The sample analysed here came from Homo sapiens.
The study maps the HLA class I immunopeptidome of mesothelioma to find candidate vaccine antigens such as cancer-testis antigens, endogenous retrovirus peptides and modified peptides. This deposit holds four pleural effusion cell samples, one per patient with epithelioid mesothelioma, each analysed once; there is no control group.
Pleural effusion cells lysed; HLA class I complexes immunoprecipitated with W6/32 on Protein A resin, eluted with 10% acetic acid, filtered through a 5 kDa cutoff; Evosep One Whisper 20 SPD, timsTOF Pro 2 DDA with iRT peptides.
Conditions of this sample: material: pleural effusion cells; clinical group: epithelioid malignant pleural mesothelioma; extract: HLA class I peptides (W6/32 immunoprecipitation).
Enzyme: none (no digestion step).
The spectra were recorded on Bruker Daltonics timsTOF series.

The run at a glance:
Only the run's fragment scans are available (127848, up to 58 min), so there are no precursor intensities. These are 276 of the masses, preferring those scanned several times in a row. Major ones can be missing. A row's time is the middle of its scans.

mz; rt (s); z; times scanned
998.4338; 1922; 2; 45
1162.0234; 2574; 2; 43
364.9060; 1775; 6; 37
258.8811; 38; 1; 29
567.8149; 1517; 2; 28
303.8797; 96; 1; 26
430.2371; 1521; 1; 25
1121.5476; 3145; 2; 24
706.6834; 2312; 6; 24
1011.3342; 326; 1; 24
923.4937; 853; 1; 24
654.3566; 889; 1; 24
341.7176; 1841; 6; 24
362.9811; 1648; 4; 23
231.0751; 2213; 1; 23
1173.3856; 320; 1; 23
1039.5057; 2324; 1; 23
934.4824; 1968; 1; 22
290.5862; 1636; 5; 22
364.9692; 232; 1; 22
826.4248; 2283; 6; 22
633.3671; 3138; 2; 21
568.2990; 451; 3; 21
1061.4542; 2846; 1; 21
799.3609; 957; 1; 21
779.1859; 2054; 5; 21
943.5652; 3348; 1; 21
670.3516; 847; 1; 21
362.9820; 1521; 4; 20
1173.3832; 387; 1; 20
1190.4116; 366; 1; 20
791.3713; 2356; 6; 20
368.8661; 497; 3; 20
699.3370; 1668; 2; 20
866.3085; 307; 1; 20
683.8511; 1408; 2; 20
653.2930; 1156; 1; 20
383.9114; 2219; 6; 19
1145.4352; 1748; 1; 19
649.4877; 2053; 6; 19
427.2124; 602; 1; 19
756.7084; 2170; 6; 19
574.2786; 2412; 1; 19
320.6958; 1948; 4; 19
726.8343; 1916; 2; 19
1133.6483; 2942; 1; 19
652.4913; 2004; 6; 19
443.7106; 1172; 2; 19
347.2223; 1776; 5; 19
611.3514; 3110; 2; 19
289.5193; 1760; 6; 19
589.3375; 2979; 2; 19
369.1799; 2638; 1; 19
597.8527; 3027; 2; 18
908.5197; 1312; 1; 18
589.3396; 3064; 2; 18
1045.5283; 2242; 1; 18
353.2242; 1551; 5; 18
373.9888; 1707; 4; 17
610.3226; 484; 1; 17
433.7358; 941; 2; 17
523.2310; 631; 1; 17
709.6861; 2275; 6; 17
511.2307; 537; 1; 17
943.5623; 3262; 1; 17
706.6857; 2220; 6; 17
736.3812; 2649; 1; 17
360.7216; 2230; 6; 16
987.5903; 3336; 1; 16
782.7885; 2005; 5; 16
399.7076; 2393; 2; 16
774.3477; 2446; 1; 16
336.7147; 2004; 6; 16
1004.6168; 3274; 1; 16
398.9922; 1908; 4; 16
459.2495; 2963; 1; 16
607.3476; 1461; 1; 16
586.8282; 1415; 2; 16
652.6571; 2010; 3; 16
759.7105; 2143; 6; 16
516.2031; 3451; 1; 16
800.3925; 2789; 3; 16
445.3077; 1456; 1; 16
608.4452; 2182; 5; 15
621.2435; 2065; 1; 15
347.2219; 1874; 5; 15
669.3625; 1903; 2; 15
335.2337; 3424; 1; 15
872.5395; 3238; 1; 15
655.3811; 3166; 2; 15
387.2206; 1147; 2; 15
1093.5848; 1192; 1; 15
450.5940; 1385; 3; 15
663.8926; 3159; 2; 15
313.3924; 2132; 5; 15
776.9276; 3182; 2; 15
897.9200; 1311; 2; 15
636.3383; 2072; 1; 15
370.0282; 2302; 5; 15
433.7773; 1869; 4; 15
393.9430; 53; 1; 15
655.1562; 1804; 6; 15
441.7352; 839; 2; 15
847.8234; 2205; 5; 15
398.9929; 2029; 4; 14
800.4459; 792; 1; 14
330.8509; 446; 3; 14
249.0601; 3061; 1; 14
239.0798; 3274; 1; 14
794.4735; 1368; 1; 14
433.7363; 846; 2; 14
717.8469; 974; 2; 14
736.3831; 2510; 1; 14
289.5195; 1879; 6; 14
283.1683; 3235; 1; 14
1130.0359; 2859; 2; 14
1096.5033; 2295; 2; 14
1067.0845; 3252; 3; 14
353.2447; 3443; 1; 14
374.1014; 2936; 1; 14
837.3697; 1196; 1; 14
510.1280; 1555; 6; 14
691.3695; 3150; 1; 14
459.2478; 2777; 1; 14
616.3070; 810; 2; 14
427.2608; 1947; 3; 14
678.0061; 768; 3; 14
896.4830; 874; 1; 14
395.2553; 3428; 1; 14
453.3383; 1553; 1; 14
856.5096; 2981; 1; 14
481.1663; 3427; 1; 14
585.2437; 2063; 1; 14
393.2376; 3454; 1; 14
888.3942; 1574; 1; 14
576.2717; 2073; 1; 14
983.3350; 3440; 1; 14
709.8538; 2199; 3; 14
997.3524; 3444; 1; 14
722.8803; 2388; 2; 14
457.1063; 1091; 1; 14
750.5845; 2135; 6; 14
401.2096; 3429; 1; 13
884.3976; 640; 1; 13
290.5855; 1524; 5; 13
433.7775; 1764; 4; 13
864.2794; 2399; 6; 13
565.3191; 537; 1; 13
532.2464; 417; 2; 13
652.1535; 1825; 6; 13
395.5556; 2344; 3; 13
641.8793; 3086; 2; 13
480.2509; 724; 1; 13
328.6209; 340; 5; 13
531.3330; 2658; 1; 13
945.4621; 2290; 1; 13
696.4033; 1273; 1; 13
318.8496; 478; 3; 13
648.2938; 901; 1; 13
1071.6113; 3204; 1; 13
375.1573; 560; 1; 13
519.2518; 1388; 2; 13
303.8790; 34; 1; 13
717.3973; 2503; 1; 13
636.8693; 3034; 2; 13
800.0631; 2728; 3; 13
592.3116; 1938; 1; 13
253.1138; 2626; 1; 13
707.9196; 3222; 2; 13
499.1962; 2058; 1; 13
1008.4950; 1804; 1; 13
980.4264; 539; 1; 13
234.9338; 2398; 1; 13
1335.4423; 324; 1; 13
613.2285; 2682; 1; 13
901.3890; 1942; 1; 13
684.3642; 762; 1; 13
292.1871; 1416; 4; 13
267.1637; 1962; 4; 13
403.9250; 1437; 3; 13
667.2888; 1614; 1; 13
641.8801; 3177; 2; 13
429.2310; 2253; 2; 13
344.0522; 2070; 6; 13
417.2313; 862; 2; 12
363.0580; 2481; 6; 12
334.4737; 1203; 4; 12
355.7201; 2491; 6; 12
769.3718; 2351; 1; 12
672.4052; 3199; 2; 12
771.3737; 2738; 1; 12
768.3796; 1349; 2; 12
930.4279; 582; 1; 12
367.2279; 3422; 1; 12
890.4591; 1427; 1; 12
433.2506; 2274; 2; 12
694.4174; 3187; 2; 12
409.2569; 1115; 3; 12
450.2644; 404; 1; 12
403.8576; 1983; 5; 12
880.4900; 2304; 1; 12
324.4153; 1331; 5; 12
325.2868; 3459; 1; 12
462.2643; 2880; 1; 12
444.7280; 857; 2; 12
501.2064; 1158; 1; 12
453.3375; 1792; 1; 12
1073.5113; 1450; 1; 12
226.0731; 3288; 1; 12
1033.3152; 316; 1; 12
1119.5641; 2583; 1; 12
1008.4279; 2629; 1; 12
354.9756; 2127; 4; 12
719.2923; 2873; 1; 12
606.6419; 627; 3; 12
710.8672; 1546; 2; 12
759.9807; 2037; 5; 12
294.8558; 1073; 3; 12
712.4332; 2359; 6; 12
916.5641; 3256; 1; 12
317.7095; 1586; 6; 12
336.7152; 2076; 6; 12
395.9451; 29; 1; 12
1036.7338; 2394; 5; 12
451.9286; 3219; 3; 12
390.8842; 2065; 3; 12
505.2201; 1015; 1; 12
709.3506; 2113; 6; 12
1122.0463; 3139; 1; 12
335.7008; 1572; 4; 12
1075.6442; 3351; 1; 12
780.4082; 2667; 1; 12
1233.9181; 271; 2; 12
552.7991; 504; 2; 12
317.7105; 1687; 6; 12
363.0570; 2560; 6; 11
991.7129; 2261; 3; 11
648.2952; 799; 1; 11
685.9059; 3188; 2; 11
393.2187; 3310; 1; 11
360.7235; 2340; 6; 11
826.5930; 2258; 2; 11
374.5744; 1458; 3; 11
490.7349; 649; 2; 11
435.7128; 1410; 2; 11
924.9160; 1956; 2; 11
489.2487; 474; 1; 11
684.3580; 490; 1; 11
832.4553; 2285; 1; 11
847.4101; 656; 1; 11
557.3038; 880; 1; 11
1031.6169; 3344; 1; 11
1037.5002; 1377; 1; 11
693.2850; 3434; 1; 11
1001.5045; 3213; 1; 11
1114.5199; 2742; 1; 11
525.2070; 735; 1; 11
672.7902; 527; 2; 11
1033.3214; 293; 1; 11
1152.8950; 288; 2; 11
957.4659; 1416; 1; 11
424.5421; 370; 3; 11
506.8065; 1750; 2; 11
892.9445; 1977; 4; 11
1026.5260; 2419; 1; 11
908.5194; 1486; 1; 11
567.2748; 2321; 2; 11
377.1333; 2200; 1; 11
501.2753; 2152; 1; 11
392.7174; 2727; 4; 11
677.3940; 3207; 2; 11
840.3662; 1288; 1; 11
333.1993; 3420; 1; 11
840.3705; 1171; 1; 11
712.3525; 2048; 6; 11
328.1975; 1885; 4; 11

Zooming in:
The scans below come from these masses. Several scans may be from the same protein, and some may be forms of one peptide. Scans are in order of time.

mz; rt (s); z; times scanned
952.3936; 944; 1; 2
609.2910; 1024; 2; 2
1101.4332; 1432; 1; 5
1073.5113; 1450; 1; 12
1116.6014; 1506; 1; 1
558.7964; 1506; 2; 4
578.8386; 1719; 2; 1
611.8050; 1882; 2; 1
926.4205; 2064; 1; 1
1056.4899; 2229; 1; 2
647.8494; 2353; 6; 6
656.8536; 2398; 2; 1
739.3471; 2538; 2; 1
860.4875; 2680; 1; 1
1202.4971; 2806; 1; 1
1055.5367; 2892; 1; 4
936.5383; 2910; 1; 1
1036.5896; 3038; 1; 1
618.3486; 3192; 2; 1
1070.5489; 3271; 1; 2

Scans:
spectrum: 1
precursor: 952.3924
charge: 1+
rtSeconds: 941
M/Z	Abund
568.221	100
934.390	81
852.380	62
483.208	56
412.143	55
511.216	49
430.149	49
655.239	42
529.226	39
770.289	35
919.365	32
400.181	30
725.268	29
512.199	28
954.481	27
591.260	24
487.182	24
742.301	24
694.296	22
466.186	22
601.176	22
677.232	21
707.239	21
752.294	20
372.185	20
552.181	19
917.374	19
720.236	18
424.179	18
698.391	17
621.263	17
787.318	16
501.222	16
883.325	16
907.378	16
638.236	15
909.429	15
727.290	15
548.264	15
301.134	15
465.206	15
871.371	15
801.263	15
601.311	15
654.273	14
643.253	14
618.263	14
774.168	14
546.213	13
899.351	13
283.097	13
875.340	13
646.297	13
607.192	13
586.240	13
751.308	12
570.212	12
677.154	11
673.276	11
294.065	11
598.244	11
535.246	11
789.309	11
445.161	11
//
What each peak is:
* 424.18 = y4
* 694.30 = y7
* 430.15 = b4
* 529.23 = b5
* 586.24 = b6
* 673.28 = b7
* 787.32 = b8
* 412.14 = b4-H2O
* 511.22 = b5-H2O
* 512.20 = b5-NH3
* 568.22 = b6-H2O
* 770.29 = b8-NH3
* 501.22 = a5
* 934.39 = precursor-H2O
* 400.18 = internal-ENGV
Peptide call: EENGVGSNF [0.99]
Protein: Dedicator of cytokinesis protein 8 (DOCK8, Q8NF50)

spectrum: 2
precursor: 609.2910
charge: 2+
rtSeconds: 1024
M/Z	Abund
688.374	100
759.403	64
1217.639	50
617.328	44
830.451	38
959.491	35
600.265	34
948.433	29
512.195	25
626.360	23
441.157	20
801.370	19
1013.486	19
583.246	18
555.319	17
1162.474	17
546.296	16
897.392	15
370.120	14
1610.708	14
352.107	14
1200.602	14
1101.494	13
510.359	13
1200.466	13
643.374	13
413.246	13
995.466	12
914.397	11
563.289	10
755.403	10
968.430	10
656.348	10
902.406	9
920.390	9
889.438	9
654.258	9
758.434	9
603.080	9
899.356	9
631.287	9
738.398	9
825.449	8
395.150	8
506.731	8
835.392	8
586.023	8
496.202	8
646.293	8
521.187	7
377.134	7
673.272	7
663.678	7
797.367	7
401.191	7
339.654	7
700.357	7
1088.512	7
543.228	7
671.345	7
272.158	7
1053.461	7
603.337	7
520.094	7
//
What each peak is:
* 759.40 = y7
* 830.45 = y8
* 959.49 = y9
* 1088.51 = y10
* 671.35 = b6
* 1013.49 = b10
* 370.12 = b3-H2O
* 441.16 = b4-H2O
* 995.47 = b10-H2O
* 600.27 = precursor-H2O++
* 413.25 = internal-EAVL
Peptide call: EEEAVLVGGEW [0.85]; ATPMETGIAETP [0.10]
Different peptides fit this precursor.
Protein: Cell cycle and apoptosis regulator protein 2 (CCAR2, Q8N163)

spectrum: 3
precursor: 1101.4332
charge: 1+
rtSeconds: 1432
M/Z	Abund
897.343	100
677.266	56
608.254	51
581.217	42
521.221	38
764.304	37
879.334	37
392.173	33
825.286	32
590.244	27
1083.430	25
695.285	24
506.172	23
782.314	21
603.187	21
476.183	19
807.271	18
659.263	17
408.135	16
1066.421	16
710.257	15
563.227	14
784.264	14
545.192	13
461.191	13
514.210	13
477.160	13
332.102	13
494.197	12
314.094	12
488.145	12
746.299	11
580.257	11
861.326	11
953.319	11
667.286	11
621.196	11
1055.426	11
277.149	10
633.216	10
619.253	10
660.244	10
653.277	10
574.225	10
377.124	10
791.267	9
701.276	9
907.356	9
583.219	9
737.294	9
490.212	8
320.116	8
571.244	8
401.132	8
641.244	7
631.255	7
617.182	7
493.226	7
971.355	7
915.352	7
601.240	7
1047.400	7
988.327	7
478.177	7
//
What each peak is:
* 581.22 = y5
* 710.26 = y6
* 825.29 = y7
* 277.15 = b2
* 521.22 = b4
* 608.25 = b5
* 695.29 = b6
* 782.31 = b7
* 897.34 = b8
* 807.27 = y7-H2O
* 590.24 = b5-H2O
* 677.27 = b6-H2O
* 764.30 = b7-H2O
* 879.33 = b8-H2O
* 493.23 = a4
* 580.26 = a5
* 667.29 = a6
* 1083.43 = precursor-H2O
* 314.09 = internal-DES-H2O
* 332.10 = internal-DES
* 377.12 = internal-SSSD
* 408.14 = internal-YDE
Peptide call: LYDESSSDW [0.99]
Protein: Dual specificity protein phosphatase 6 (DUSP6, Q16828)

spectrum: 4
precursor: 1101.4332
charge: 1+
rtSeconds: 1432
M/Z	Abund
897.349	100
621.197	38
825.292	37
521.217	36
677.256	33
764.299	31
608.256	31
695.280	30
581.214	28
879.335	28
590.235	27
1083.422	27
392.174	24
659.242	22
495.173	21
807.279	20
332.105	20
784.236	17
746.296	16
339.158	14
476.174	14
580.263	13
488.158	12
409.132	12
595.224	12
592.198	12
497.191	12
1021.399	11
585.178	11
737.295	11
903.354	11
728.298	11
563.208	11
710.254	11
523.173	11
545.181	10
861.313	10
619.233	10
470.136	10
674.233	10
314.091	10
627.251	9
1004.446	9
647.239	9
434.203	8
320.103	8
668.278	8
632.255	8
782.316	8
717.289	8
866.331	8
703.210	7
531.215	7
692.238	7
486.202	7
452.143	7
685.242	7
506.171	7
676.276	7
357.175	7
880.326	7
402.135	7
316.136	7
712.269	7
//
The same precursor as scan 3 and at about the same time. Recurring here: scan 3's b4, b5, b6, b7, b8, y5, y6 and y7.
What each peak is:
* 581.21 = y5
* 710.25 = y6
* 825.29 = y7
* 392.17 = b3
* 521.22 = b4
* 608.26 = b5
* 695.28 = b6
* 782.32 = b7
* 897.35 = b8
* 476.17 = y4-H2O
* 563.21 = y5-H2O
* 692.24 = y6-H2O
* 807.28 = y7-H2O
* 590.24 = b5-H2O
* 677.26 = b6-H2O
* 764.30 = b7-H2O
* 879.34 = b8-H2O
* 580.26 = a5
* 1083.42 = precursor-H2O
* 314.09 = internal-DES-H2O
* 332.11 = internal-DES
* 495.17 = internal-YDES
* 880.33 = b8-H2O isotope
Peptide call: LYDESSSDW [0.99]
Protein: Dual specificity protein phosphatase 6 (DUSP6, Q16828)

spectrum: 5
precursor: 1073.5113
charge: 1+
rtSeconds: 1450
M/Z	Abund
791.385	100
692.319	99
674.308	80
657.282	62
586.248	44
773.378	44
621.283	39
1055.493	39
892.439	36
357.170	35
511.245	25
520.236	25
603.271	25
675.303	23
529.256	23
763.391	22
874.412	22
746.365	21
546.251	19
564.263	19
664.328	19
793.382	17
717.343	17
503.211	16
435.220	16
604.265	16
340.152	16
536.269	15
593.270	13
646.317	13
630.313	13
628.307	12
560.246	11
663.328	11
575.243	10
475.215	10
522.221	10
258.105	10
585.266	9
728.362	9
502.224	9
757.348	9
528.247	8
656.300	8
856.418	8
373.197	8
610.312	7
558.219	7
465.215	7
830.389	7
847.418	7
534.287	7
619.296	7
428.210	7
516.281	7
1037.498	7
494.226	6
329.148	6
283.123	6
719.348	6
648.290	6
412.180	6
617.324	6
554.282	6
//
What each peak is:
* 283.12 = y2
* 554.28 = y5
* 717.34 = y6
* 258.11 = b2
* 357.17 = b3
* 520.24 = b4
* 621.28 = b5
* 692.32 = b6
* 791.39 = b7
* 892.44 = b8
* 435.22 = y4-H2O
* 536.27 = y5-H2O
* 502.22 = b4-H2O
* 503.21 = b4-NH3
* 603.27 = b5-H2O
* 604.27 = b5-NH3
* 674.31 = b6-H2O
* 675.30 = b6-NH3
* 773.38 = b7-H2O
* 874.41 = b8-H2O
* 664.33 = a6
* 763.39 = a7
* 1055.49 = precursor-H2O
Peptide call: QEVYTAVTY [0.99]
Protein: Dedicator of cytokinesis protein 8 (DOCK8, Q8NF50)

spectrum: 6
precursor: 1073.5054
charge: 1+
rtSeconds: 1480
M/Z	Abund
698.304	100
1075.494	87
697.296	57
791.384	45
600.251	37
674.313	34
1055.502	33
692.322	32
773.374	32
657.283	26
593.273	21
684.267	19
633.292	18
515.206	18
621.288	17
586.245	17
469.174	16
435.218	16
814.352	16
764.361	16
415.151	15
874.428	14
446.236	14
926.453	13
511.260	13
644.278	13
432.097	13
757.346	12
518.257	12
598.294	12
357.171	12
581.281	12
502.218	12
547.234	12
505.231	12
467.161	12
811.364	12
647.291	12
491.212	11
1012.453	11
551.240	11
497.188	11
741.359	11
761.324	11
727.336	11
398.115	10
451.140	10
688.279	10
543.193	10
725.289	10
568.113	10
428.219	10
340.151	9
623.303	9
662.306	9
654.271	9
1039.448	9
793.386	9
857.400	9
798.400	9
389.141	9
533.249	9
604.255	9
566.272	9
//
Same precursor as scan 5. Recurring here: scan 5's b3, b5, b6 and b7.
What each peak is:
* 357.17 = b3
* 621.29 = b5
* 692.32 = b6
* 791.38 = b7
* 435.22 = y4-H2O
* 798.40 = y7-H2O
* 502.22 = b4-H2O
* 604.26 = b5-NH3
* 674.31 = b6-H2O
* 773.37 = b7-H2O
* 874.43 = b8-H2O
* 1055.50 = precursor-H2O
Peptide call: QEVYTAVTY [0.99]
Protein: Dedicator of cytokinesis protein 8 (DOCK8, Q8NF50)

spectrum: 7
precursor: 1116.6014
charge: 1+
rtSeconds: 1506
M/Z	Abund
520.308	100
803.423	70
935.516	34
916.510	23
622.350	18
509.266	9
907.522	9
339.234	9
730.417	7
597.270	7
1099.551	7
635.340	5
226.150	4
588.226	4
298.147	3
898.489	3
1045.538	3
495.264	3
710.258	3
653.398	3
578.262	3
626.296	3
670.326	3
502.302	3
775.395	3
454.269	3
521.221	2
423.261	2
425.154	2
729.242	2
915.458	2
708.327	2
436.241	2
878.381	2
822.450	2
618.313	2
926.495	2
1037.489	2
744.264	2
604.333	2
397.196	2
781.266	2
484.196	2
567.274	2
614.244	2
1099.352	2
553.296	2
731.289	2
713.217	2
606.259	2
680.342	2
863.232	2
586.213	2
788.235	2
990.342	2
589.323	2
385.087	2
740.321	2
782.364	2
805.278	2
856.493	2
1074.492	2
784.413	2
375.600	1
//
What each peak is:
* 423.26 = y3
* 520.31 = y4
* 635.34 = y5
* 803.42 = y7
* 916.51 = y8
* 1045.54 = y9
* 597.27 = b6
* 822.45 = b8
* 935.52 = b9
* 502.30 = y4-H2O
* 618.31 = y5-NH3
* 898.49 = y8-H2O
* 907.52 = a9
* 1099.55 = precursor-NH3
* 226.15 = internal-PK
* 339.23 = internal-PKL
* 454.27 = internal-DPKL
* 509.27 = internal-PADPK
* 622.35 = internal-PADPKL
Peptide call: AEIPADPKLY [0.90]
Protein: Dedicator of cytokinesis protein 8 (DOCK8, Q8NF50)

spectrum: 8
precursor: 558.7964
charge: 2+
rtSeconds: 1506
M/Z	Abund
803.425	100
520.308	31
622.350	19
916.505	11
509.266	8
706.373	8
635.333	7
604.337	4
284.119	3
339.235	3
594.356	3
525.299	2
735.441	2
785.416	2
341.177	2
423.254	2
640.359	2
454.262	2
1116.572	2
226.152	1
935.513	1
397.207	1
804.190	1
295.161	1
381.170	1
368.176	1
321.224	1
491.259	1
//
The same neutral mass as scan 7, at another charge and at about the same time. Recurring here: scan 7's b9, y3, y4, y5, y7 and y8.
What each peak is:
* 295.16 = y2
* 423.25 = y3
* 520.31 = y4
* 635.33 = y5
* 706.37 = y6
* 803.43 = y7
* 916.51 = y8
* 935.51 = b9
* 785.42 = y7-H2O
* 1116.57 = precursor
* 226.15 = internal-PK
* 284.12 = internal-PAD
* 339.24 = internal-PKL
* 341.18 = internal-DPK
* 381.17 = internal-PADP
* 397.21 = internal-IPAD
* 454.26 = internal-DPKL
* 509.27 = internal-PADPK
* 622.35 = internal-PADPKL
Peptide call: AEIPADPKLY [0.99]
Protein: Dedicator of cytokinesis protein 8 (DOCK8, Q8NF50)

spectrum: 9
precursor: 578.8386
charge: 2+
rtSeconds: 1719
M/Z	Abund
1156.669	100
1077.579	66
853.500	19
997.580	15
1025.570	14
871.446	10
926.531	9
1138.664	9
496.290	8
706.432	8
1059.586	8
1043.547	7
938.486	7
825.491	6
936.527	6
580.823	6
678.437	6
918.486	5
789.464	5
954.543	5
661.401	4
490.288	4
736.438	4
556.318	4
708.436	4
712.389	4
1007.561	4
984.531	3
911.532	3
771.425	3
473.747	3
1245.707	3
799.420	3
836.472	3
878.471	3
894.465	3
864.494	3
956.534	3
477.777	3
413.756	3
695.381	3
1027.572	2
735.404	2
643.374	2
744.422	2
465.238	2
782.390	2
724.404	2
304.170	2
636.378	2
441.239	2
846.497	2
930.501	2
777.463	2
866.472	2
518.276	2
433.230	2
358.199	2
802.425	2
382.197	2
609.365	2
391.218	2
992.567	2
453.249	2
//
What each peak is:
* 661.40 = y6
* 789.46 = y7
* 496.29 = b4
* 706.43 = b6
* 853.50 = b7
* 954.54 = b8
* 477.78 = b8++
* 1025.57 = b9
* 433.23 = y4-H2O
* 643.37 = y6-H2O
* 836.47 = b7-NH3
* 936.53 = b8-H2O
* 1007.56 = b9-H2O
* 678.44 = a6
* 997.58 = a9
* 1156.67 = precursor
Peptide call: RPNKPLFTAL [0.95]
Protein: NAD(P)H-hydrate epimerase (NAXE, Q8NCW5)

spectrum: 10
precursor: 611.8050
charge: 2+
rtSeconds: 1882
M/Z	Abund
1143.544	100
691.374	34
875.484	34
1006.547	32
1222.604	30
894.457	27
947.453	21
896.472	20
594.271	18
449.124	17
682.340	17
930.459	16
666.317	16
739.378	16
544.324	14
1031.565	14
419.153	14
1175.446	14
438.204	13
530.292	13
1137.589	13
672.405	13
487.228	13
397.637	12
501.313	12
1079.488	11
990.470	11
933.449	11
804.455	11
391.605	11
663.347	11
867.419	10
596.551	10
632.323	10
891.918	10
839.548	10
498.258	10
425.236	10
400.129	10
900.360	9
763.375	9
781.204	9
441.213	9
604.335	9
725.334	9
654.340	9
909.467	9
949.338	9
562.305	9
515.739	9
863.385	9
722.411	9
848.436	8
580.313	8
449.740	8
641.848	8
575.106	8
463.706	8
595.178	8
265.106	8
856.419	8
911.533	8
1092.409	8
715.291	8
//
What each peak is:
* 604.34 = y5
* 691.37 = y6
* 804.46 = y7
* 875.48 = y8
* 1006.55 = y9
* 419.15 = b4
* 848.44 = b8
* 947.45 = b9
* 930.46 = b9-NH3
* 1222.60 = precursor
Peptide call: SEMAISKTVAW [0.99]
Protein: Dual specificity protein phosphatase 6 (DUSP6, Q16828)

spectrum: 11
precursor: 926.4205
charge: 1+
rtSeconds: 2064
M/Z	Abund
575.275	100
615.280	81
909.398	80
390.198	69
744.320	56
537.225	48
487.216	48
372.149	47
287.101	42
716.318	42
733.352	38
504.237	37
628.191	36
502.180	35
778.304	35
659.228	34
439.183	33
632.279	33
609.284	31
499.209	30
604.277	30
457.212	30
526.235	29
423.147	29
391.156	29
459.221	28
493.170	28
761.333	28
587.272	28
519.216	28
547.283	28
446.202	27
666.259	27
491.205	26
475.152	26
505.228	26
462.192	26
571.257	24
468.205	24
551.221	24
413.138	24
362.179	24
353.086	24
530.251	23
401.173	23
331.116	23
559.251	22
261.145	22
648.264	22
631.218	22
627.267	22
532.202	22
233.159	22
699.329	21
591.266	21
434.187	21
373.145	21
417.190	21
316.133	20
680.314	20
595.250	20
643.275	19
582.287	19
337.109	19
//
What each peak is:
* 537.23 = y5
* 666.26 = y6
* 390.20 = b3
* 504.24 = b4
* 575.28 = b5
* 632.28 = b6
* 761.33 = b7
* 519.22 = y5-H2O
* 648.26 = y6-H2O
* 487.22 = b4-NH3
* 615.28 = b6-NH3
* 744.32 = b7-NH3
* 233.16 = a2
* 547.28 = a5
* 909.40 = precursor-NH3
* 372.15 = internal-ENAG
* 373.15 = internal-FEN-H2O
* 391.16 = internal-FEN
* 462.19 = internal-FENA
Peptide call: LFENAGEF [0.99]
Protein: Dual specificity protein phosphatase 6 (DUSP6, Q16828)

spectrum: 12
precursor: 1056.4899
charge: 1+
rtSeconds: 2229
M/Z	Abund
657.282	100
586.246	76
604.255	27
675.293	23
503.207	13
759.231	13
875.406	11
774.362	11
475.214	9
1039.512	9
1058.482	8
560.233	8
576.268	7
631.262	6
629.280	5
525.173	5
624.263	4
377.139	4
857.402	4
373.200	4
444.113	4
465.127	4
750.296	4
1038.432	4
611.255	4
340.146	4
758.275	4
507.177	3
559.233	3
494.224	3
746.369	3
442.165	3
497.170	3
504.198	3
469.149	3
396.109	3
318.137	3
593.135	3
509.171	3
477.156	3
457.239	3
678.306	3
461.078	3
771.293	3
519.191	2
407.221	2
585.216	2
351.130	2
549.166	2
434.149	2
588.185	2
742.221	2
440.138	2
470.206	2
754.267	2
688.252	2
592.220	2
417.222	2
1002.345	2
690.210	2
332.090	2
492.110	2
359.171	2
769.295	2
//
Against scan 6, this peptide measures about 17.02 Da lighter. Moved by the same mass: that scan's b3 to 340.15, b6 to 675.29, b7 to 774.36.
What each peak is:
* 340.15 = b3
* 503.21 = b4
* 604.26 = b5
* 675.29 = b6
* 774.36 = b7
* 875.41 = b8
* 586.25 = b5-H2O
* 657.28 = b6-H2O
* 857.40 = b8-H2O
* 475.21 = a4
* 576.27 = a5
* 746.37 = a7
* 373.20 = internal-TAVT
Peptide call: [-17.0265]-QEVYTAVTY [0.99]
Protein: Dedicator of cytokinesis protein 8 (DOCK8, Q8NF50)

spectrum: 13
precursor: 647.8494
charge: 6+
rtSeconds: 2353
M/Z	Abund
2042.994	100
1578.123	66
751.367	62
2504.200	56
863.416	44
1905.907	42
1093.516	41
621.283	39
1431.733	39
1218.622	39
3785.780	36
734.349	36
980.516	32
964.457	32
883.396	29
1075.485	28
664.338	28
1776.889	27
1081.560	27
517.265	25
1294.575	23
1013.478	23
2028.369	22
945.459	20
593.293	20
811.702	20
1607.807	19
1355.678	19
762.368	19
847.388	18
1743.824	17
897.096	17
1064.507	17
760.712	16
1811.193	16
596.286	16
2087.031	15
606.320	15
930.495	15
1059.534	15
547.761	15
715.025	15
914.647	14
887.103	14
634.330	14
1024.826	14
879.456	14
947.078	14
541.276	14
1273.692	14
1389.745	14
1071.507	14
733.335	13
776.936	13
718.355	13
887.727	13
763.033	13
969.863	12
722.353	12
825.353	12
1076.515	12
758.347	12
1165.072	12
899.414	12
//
What each peak is: no assignments
Peptide call: unassigned

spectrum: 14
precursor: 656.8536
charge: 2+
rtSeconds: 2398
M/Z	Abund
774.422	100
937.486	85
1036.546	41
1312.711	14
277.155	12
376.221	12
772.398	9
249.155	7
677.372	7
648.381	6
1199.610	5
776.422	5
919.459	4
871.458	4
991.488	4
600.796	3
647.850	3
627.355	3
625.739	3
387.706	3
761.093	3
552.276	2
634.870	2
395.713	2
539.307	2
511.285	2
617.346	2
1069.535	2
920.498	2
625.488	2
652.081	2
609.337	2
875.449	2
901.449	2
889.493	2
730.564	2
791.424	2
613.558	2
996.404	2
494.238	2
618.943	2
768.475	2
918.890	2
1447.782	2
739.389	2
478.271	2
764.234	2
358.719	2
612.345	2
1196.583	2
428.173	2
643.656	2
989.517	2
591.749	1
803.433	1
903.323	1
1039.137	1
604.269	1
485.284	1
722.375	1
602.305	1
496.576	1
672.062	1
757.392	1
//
What each peak is:
* 677.37 = y5
* 774.42 = y6
* 387.71 = y6++
* 937.49 = y7
* 1036.55 = y8
* 1199.61 = y9
* 277.16 = b2
* 376.22 = b3
* 920.50 = b7
* 757.39 = y6-NH3
* 249.16 = a2
* 647.85 = precursor-H2O++
* 1312.71 = precursor
* 609.34 = internal-PQRLN
Peptide call: LYVYPQRLNF [0.99]
Protein: Dedicator of cytokinesis protein 8 (DOCK8, Q8NF50)

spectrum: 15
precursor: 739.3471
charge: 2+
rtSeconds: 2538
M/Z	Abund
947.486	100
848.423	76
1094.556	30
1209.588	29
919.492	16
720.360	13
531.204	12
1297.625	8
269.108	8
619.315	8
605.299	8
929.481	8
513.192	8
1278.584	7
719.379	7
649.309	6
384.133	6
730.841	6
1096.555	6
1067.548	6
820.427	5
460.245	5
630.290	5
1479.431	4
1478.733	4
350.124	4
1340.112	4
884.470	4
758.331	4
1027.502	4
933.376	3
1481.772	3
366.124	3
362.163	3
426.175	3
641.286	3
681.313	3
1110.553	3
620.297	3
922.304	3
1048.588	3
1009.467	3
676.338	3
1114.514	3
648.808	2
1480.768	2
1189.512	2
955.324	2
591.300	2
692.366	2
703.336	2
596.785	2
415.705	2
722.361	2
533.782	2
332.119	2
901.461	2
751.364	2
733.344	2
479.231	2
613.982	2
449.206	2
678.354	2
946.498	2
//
What each peak is:
* 269.11 = y2
* 384.13 = y3
* 531.20 = y4
* 758.33 = y6
* 619.32 = b5
* 720.36 = b6
* 848.42 = b7
* 947.49 = b8
* 1094.56 = b9
* 1209.59 = b10
* 605.30 = b10++
* 648.81 = b11++
* 366.12 = y3-H2O
* 513.19 = y4-H2O
* 703.34 = b6-NH3
* 415.71 = b7-H2O++
* 929.48 = b8-H2O
* 596.79 = b10-NH3++
* 1278.58 = b11-H2O
* 692.37 = a6
* 820.43 = a7
* 919.49 = a8
* 730.84 = precursor-NH3++
* 362.16 = internal-VFD
* 449.21 = internal-VFDS
Peptide call: TVRDFTQVFDSY [0.99]
Protein: Pre-mRNA-splicing factor SYF1 (XAB2, Q9HCS7)

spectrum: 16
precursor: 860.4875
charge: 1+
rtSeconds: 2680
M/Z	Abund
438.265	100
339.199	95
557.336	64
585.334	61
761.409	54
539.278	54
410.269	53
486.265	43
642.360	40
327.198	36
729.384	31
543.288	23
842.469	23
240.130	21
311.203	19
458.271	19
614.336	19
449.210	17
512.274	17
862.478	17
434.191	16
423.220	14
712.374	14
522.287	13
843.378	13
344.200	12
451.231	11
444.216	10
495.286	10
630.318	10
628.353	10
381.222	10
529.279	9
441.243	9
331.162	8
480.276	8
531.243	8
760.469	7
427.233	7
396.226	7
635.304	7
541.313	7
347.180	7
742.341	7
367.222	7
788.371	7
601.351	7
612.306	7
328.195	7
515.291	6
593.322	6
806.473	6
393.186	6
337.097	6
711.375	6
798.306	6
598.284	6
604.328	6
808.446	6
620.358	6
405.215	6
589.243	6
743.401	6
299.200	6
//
What each peak is:
* 423.22 = y4
* 522.29 = y5
* 593.32 = y6
* 761.41 = y8
* 339.20 = b4
* 438.27 = b5
* 585.33 = b6
* 642.36 = b7
* 729.38 = b8
* 405.22 = y4-H2O
* 743.40 = y8-H2O
* 711.38 = b8-H2O
* 311.20 = a4
* 410.27 = a5
* 557.34 = a6
* 842.47 = precursor-H2O
* 240.13 = internal-PAA
* 486.27 = internal-PAAVF
* 543.29 = internal-PAAVFG
Peptide call: VPAAVFGSL [0.99]
Protein: Pre-mRNA-splicing factor SYF1 (XAB2, Q9HCS7)

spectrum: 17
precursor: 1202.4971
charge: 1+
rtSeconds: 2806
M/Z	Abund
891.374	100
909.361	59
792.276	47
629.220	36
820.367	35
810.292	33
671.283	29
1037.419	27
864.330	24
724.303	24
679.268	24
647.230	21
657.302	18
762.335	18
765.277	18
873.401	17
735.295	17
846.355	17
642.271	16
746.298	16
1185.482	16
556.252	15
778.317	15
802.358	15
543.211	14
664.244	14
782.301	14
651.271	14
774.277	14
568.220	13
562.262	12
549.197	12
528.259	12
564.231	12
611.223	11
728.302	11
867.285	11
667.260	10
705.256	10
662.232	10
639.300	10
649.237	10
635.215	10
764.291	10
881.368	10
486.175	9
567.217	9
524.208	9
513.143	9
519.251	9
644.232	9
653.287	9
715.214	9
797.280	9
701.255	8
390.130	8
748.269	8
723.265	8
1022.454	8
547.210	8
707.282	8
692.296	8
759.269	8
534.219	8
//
What each peak is:
* 647.23 = b5
* 810.29 = b6
* 909.36 = b7
* 1037.42 = b8
* 653.29 = y5-H2O
* 629.22 = b5-H2O
* 792.28 = b6-H2O
* 782.30 = a6
* 881.37 = a7
* 1185.48 = precursor-NH3
Peptide call: EESWDYVQF [0.99]
Protein: Leukocyte antigen CD37 (CD37, P11049)

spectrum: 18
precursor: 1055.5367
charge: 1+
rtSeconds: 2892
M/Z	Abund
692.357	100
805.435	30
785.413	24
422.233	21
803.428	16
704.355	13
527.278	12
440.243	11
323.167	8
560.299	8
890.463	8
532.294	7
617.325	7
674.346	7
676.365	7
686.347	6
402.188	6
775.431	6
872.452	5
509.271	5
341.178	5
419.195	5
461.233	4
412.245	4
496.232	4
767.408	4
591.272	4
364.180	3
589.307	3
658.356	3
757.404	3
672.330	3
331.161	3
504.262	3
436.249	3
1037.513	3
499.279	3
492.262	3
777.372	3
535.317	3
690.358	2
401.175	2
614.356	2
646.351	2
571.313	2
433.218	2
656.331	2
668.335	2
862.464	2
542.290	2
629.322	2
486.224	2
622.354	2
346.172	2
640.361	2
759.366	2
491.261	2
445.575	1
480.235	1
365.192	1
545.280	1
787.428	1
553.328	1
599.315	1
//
What each peak is:
* 496.23 = y5
* 692.36 = y7
* 805.44 = y8
* 364.18 = b3
* 461.23 = b4
* 560.30 = b5
* 617.33 = b6
* 704.36 = b7
* 803.43 = b8
* 890.46 = b9
* 674.35 = y7-H2O
* 787.43 = y8-H2O
* 542.29 = b5-H2O
* 599.32 = b6-H2O
* 686.35 = b7-H2O
* 785.41 = b8-H2O
* 872.45 = b9-H2O
* 676.37 = a7
* 775.43 = a8
* 862.46 = a9
* 1037.51 = precursor-H2O
* 331.16 = internal-GSVS
* 341.18 = internal-PVGS
* 440.24 = internal-PVGSV
* 527.28 = internal-PVGSVS
Peptide call: SYLPVGSVSF [0.99]
Protein: Dedicator of cytokinesis protein 8 (DOCK8, Q8NF50)

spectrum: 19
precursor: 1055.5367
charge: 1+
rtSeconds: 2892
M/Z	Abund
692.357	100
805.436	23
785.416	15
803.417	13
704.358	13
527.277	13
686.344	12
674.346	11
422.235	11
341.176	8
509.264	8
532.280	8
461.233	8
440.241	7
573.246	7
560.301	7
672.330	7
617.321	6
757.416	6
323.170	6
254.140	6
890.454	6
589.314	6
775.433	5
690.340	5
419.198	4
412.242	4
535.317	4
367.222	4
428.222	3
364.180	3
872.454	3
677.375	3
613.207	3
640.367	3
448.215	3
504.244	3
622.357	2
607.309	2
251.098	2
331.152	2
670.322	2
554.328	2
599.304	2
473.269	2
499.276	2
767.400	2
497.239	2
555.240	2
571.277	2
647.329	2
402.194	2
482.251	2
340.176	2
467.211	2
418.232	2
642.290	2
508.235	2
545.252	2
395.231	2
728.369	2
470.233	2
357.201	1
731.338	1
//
The same precursor as scan 18 and at about the same time. The peaks in common include that scan's b4, b5, b6, b7, b8, b9, y7 and y8.
What each peak is:
* 692.36 = y7
* 805.44 = y8
* 251.10 = b2
* 364.18 = b3
* 461.23 = b4
* 560.30 = b5
* 617.32 = b6
* 704.36 = b7
* 803.42 = b8
* 890.45 = b9
* 674.35 = y7-H2O
* 599.30 = b6-H2O
* 686.34 = b7-H2O
* 785.42 = b8-H2O
* 872.45 = b9-H2O
* 775.43 = a8
* 331.15 = internal-GSVS
* 341.18 = internal-PVGS
* 440.24 = internal-PVGSV
* 473.27 = internal-YLPV
* 527.28 = internal-PVGSVS
Peptide call: SYLPVGSVSF [0.99]
Protein: Dedicator of cytokinesis protein 8 (DOCK8, Q8NF50)

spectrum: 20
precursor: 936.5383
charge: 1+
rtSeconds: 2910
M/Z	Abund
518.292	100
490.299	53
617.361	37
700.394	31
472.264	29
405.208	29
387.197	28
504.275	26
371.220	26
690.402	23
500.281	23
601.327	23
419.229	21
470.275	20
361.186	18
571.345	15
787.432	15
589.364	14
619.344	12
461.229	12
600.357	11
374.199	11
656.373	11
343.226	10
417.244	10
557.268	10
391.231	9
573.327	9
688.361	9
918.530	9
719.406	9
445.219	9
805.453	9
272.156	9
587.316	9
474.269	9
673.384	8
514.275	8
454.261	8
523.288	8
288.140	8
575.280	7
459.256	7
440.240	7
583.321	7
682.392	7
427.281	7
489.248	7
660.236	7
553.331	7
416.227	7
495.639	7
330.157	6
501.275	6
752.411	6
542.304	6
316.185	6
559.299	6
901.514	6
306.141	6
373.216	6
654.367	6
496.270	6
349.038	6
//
What each peak is:
* 589.36 = y6
* 690.40 = y7
* 405.21 = b4
* 518.29 = b5
* 617.36 = b6
* 805.45 = b8
* 571.35 = y6-H2O
* 387.20 = b4-H2O
* 500.28 = b5-H2O
* 700.39 = b7-H2O
* 787.43 = b8-H2O
* 490.30 = a5
* 918.53 = precursor-H2O
* 272.16 = internal-TGI
* 306.14 = internal-FTG
* 419.23 = internal-FTGI
Peptide call: VFTGIVTSL [0.99]
Protein: Cell cycle and apoptosis regulator protein 2 (CCAR2, Q8N163)

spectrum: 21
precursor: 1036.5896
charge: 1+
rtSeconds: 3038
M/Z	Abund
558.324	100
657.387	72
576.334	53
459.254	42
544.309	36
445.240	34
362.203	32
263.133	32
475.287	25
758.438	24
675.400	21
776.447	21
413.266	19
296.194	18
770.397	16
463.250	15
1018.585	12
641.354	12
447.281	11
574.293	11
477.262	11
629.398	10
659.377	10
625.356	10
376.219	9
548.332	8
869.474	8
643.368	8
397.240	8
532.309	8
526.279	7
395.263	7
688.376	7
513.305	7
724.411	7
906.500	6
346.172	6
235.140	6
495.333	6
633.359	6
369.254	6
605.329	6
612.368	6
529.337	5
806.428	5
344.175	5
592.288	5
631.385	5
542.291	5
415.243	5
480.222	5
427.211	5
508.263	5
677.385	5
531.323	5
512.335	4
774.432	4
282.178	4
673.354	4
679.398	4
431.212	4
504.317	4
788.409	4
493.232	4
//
What each peak is:
* 263.13 = b2
* 362.20 = b3
* 475.29 = b4
* 576.33 = b5
* 675.40 = b6
* 776.45 = b7
* 344.18 = y3-H2O
* 558.32 = b5-H2O
* 657.39 = b6-H2O
* 758.44 = b7-H2O
* 235.14 = a2
* 548.33 = a5
* 376.22 = internal-YVL
* 413.27 = internal-VLTV
* 431.21 = internal-TVTE
* 477.26 = internal-YVLT
Peptide call: VYVLTVTEI [0.80]; VYVLTVTEL [0.20]
The I/L forms fit the peaks equally well.
Protein: Diphosphoinositol polyphosphate phosphohydrolase 2 (NUDT4, Q9NZJ9) (or a close relative)

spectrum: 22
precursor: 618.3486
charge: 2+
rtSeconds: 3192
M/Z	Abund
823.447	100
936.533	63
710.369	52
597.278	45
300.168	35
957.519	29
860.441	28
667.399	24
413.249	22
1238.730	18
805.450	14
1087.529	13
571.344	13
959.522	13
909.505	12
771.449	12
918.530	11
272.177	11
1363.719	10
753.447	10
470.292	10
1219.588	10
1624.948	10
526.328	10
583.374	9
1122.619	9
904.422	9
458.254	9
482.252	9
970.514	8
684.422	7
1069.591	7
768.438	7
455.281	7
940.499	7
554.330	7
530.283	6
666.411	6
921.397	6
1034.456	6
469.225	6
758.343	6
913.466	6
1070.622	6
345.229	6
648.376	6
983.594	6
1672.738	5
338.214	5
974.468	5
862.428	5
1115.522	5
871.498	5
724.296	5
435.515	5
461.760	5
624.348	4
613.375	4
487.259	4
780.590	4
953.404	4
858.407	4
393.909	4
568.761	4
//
What each peak is:
* 482.25 = y4
* 597.28 = y5
* 710.37 = y6
* 823.45 = y7
* 936.53 = y8
* 1122.62 = y9
* 300.17 = b2
* 413.25 = b3
* 526.33 = b4
* 983.59 = b8
* 1070.62 = b9
* 805.45 = y7-H2O
* 918.53 = y8-H2O
* 272.18 = a2
* 455.28 = internal-ILID
* 458.25 = internal-IDKT
* 470.29 = internal-LIDK
Peptide call: IWILIDKTSF [0.99]
Protein: Leukocyte antigen CD37 (CD37, P11049)

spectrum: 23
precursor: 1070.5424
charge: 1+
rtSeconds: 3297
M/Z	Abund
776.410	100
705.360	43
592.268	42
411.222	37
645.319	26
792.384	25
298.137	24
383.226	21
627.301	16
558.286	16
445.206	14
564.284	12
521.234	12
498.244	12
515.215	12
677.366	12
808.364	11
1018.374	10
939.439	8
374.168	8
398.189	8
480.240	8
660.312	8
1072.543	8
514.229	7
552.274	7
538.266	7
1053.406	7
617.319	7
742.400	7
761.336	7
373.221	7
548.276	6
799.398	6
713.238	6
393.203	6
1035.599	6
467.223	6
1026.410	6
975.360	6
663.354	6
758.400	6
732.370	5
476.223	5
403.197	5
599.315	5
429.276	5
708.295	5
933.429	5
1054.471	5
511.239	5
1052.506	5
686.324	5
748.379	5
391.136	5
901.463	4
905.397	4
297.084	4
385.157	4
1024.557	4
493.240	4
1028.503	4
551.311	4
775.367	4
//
What each peak is:
* 776.41 = y7
* 521.23 = b4
* 592.27 = b5
* 705.36 = b6
* 792.38 = b7
* 939.44 = b8
* 758.40 = y7-H2O
* 493.24 = a4
* 564.28 = a5
* 677.37 = a6
* 298.14 = internal-PEA
* 374.17 = internal-FPE
* 411.22 = internal-PEAI
* 445.21 = internal-FPEA
* 498.24 = internal-PEAIS
* 645.32 = internal-PEAISF
Peptide call: FFPEAISFI [0.99]
Protein: Dual specificity protein phosphatase 6 (DUSP6, Q16828) (or a close relative)

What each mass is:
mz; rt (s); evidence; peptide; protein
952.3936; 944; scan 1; EENGVGSNF; DOCK8
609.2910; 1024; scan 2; EEEAVLVGGEW; CCAR2
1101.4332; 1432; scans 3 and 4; LYDESSSDW; DUSP6
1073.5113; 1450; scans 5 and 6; QEVYTAVTY; DOCK8
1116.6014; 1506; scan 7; AEIPADPKLY; DOCK8
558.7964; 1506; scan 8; AEIPADPKLY; DOCK8
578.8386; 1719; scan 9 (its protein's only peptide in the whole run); RPNKPLFTAL; NAXE (rests on one peptide)
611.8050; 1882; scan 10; SEMAISKTVAW; DUSP6
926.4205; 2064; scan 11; LFENAGEF; DUSP6
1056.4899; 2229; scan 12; [-17.0265]-QEVYTAVTY; DOCK8
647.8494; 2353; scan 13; unlabelled; -
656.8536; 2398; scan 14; LYVYPQRLNF; DOCK8
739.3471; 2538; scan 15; TVRDFTQVFDSY; XAB2
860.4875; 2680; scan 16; VPAAVFGSL; XAB2
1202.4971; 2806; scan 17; EESWDYVQF; CD37
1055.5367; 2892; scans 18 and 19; SYLPVGSVSF; DOCK8
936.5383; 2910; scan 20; VFTGIVTSL; CCAR2
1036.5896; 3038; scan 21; VYVLTVTEI (I or L uncertain); NUDT4 (or a close relative)
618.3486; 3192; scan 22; IWILIDKTSF; CD37
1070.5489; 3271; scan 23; FFPEAISFI; DUSP6 (or a close relative)

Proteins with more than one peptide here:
- Scans 1, 5, 6, 7, 8, 12, 14, 18 and 19: 5 peptides of Dedicator of cytokinesis protein 8 (DOCK8, Q8NF50). These scans cover residues 453-461, 563-572, 612-620, 1683-1692 and 1998-2007 of its 2099 residues.
- Scans 2 and 20: 2 peptides of Cell cycle and apoptosis regulator protein 2 (CCAR2, Q8N163). These scans cover residues 57-65 and 354-364 of its 923 residues.
- Scans 3, 4, 10, 11 and 23: 4 peptides of Dual specificity protein phosphatase 6 (DUSP6, Q16828). These scans cover residues 12-22, 97-105, 246-253 and 271-279 of its 381 residues. 1 of the peptides could also come from a close relative.
- Scans 15 and 16: 2 peptides of Pre-mRNA-splicing factor SYF1 (XAB2, Q9HCS7). These scans cover residues 288-299 and 844-852 of its 855 residues.
- Scans 17 and 22: 2 peptides of Leukocyte antigen CD37 (CD37, P11049). These scans cover residues 34-43 and 140-148 of its 281 residues.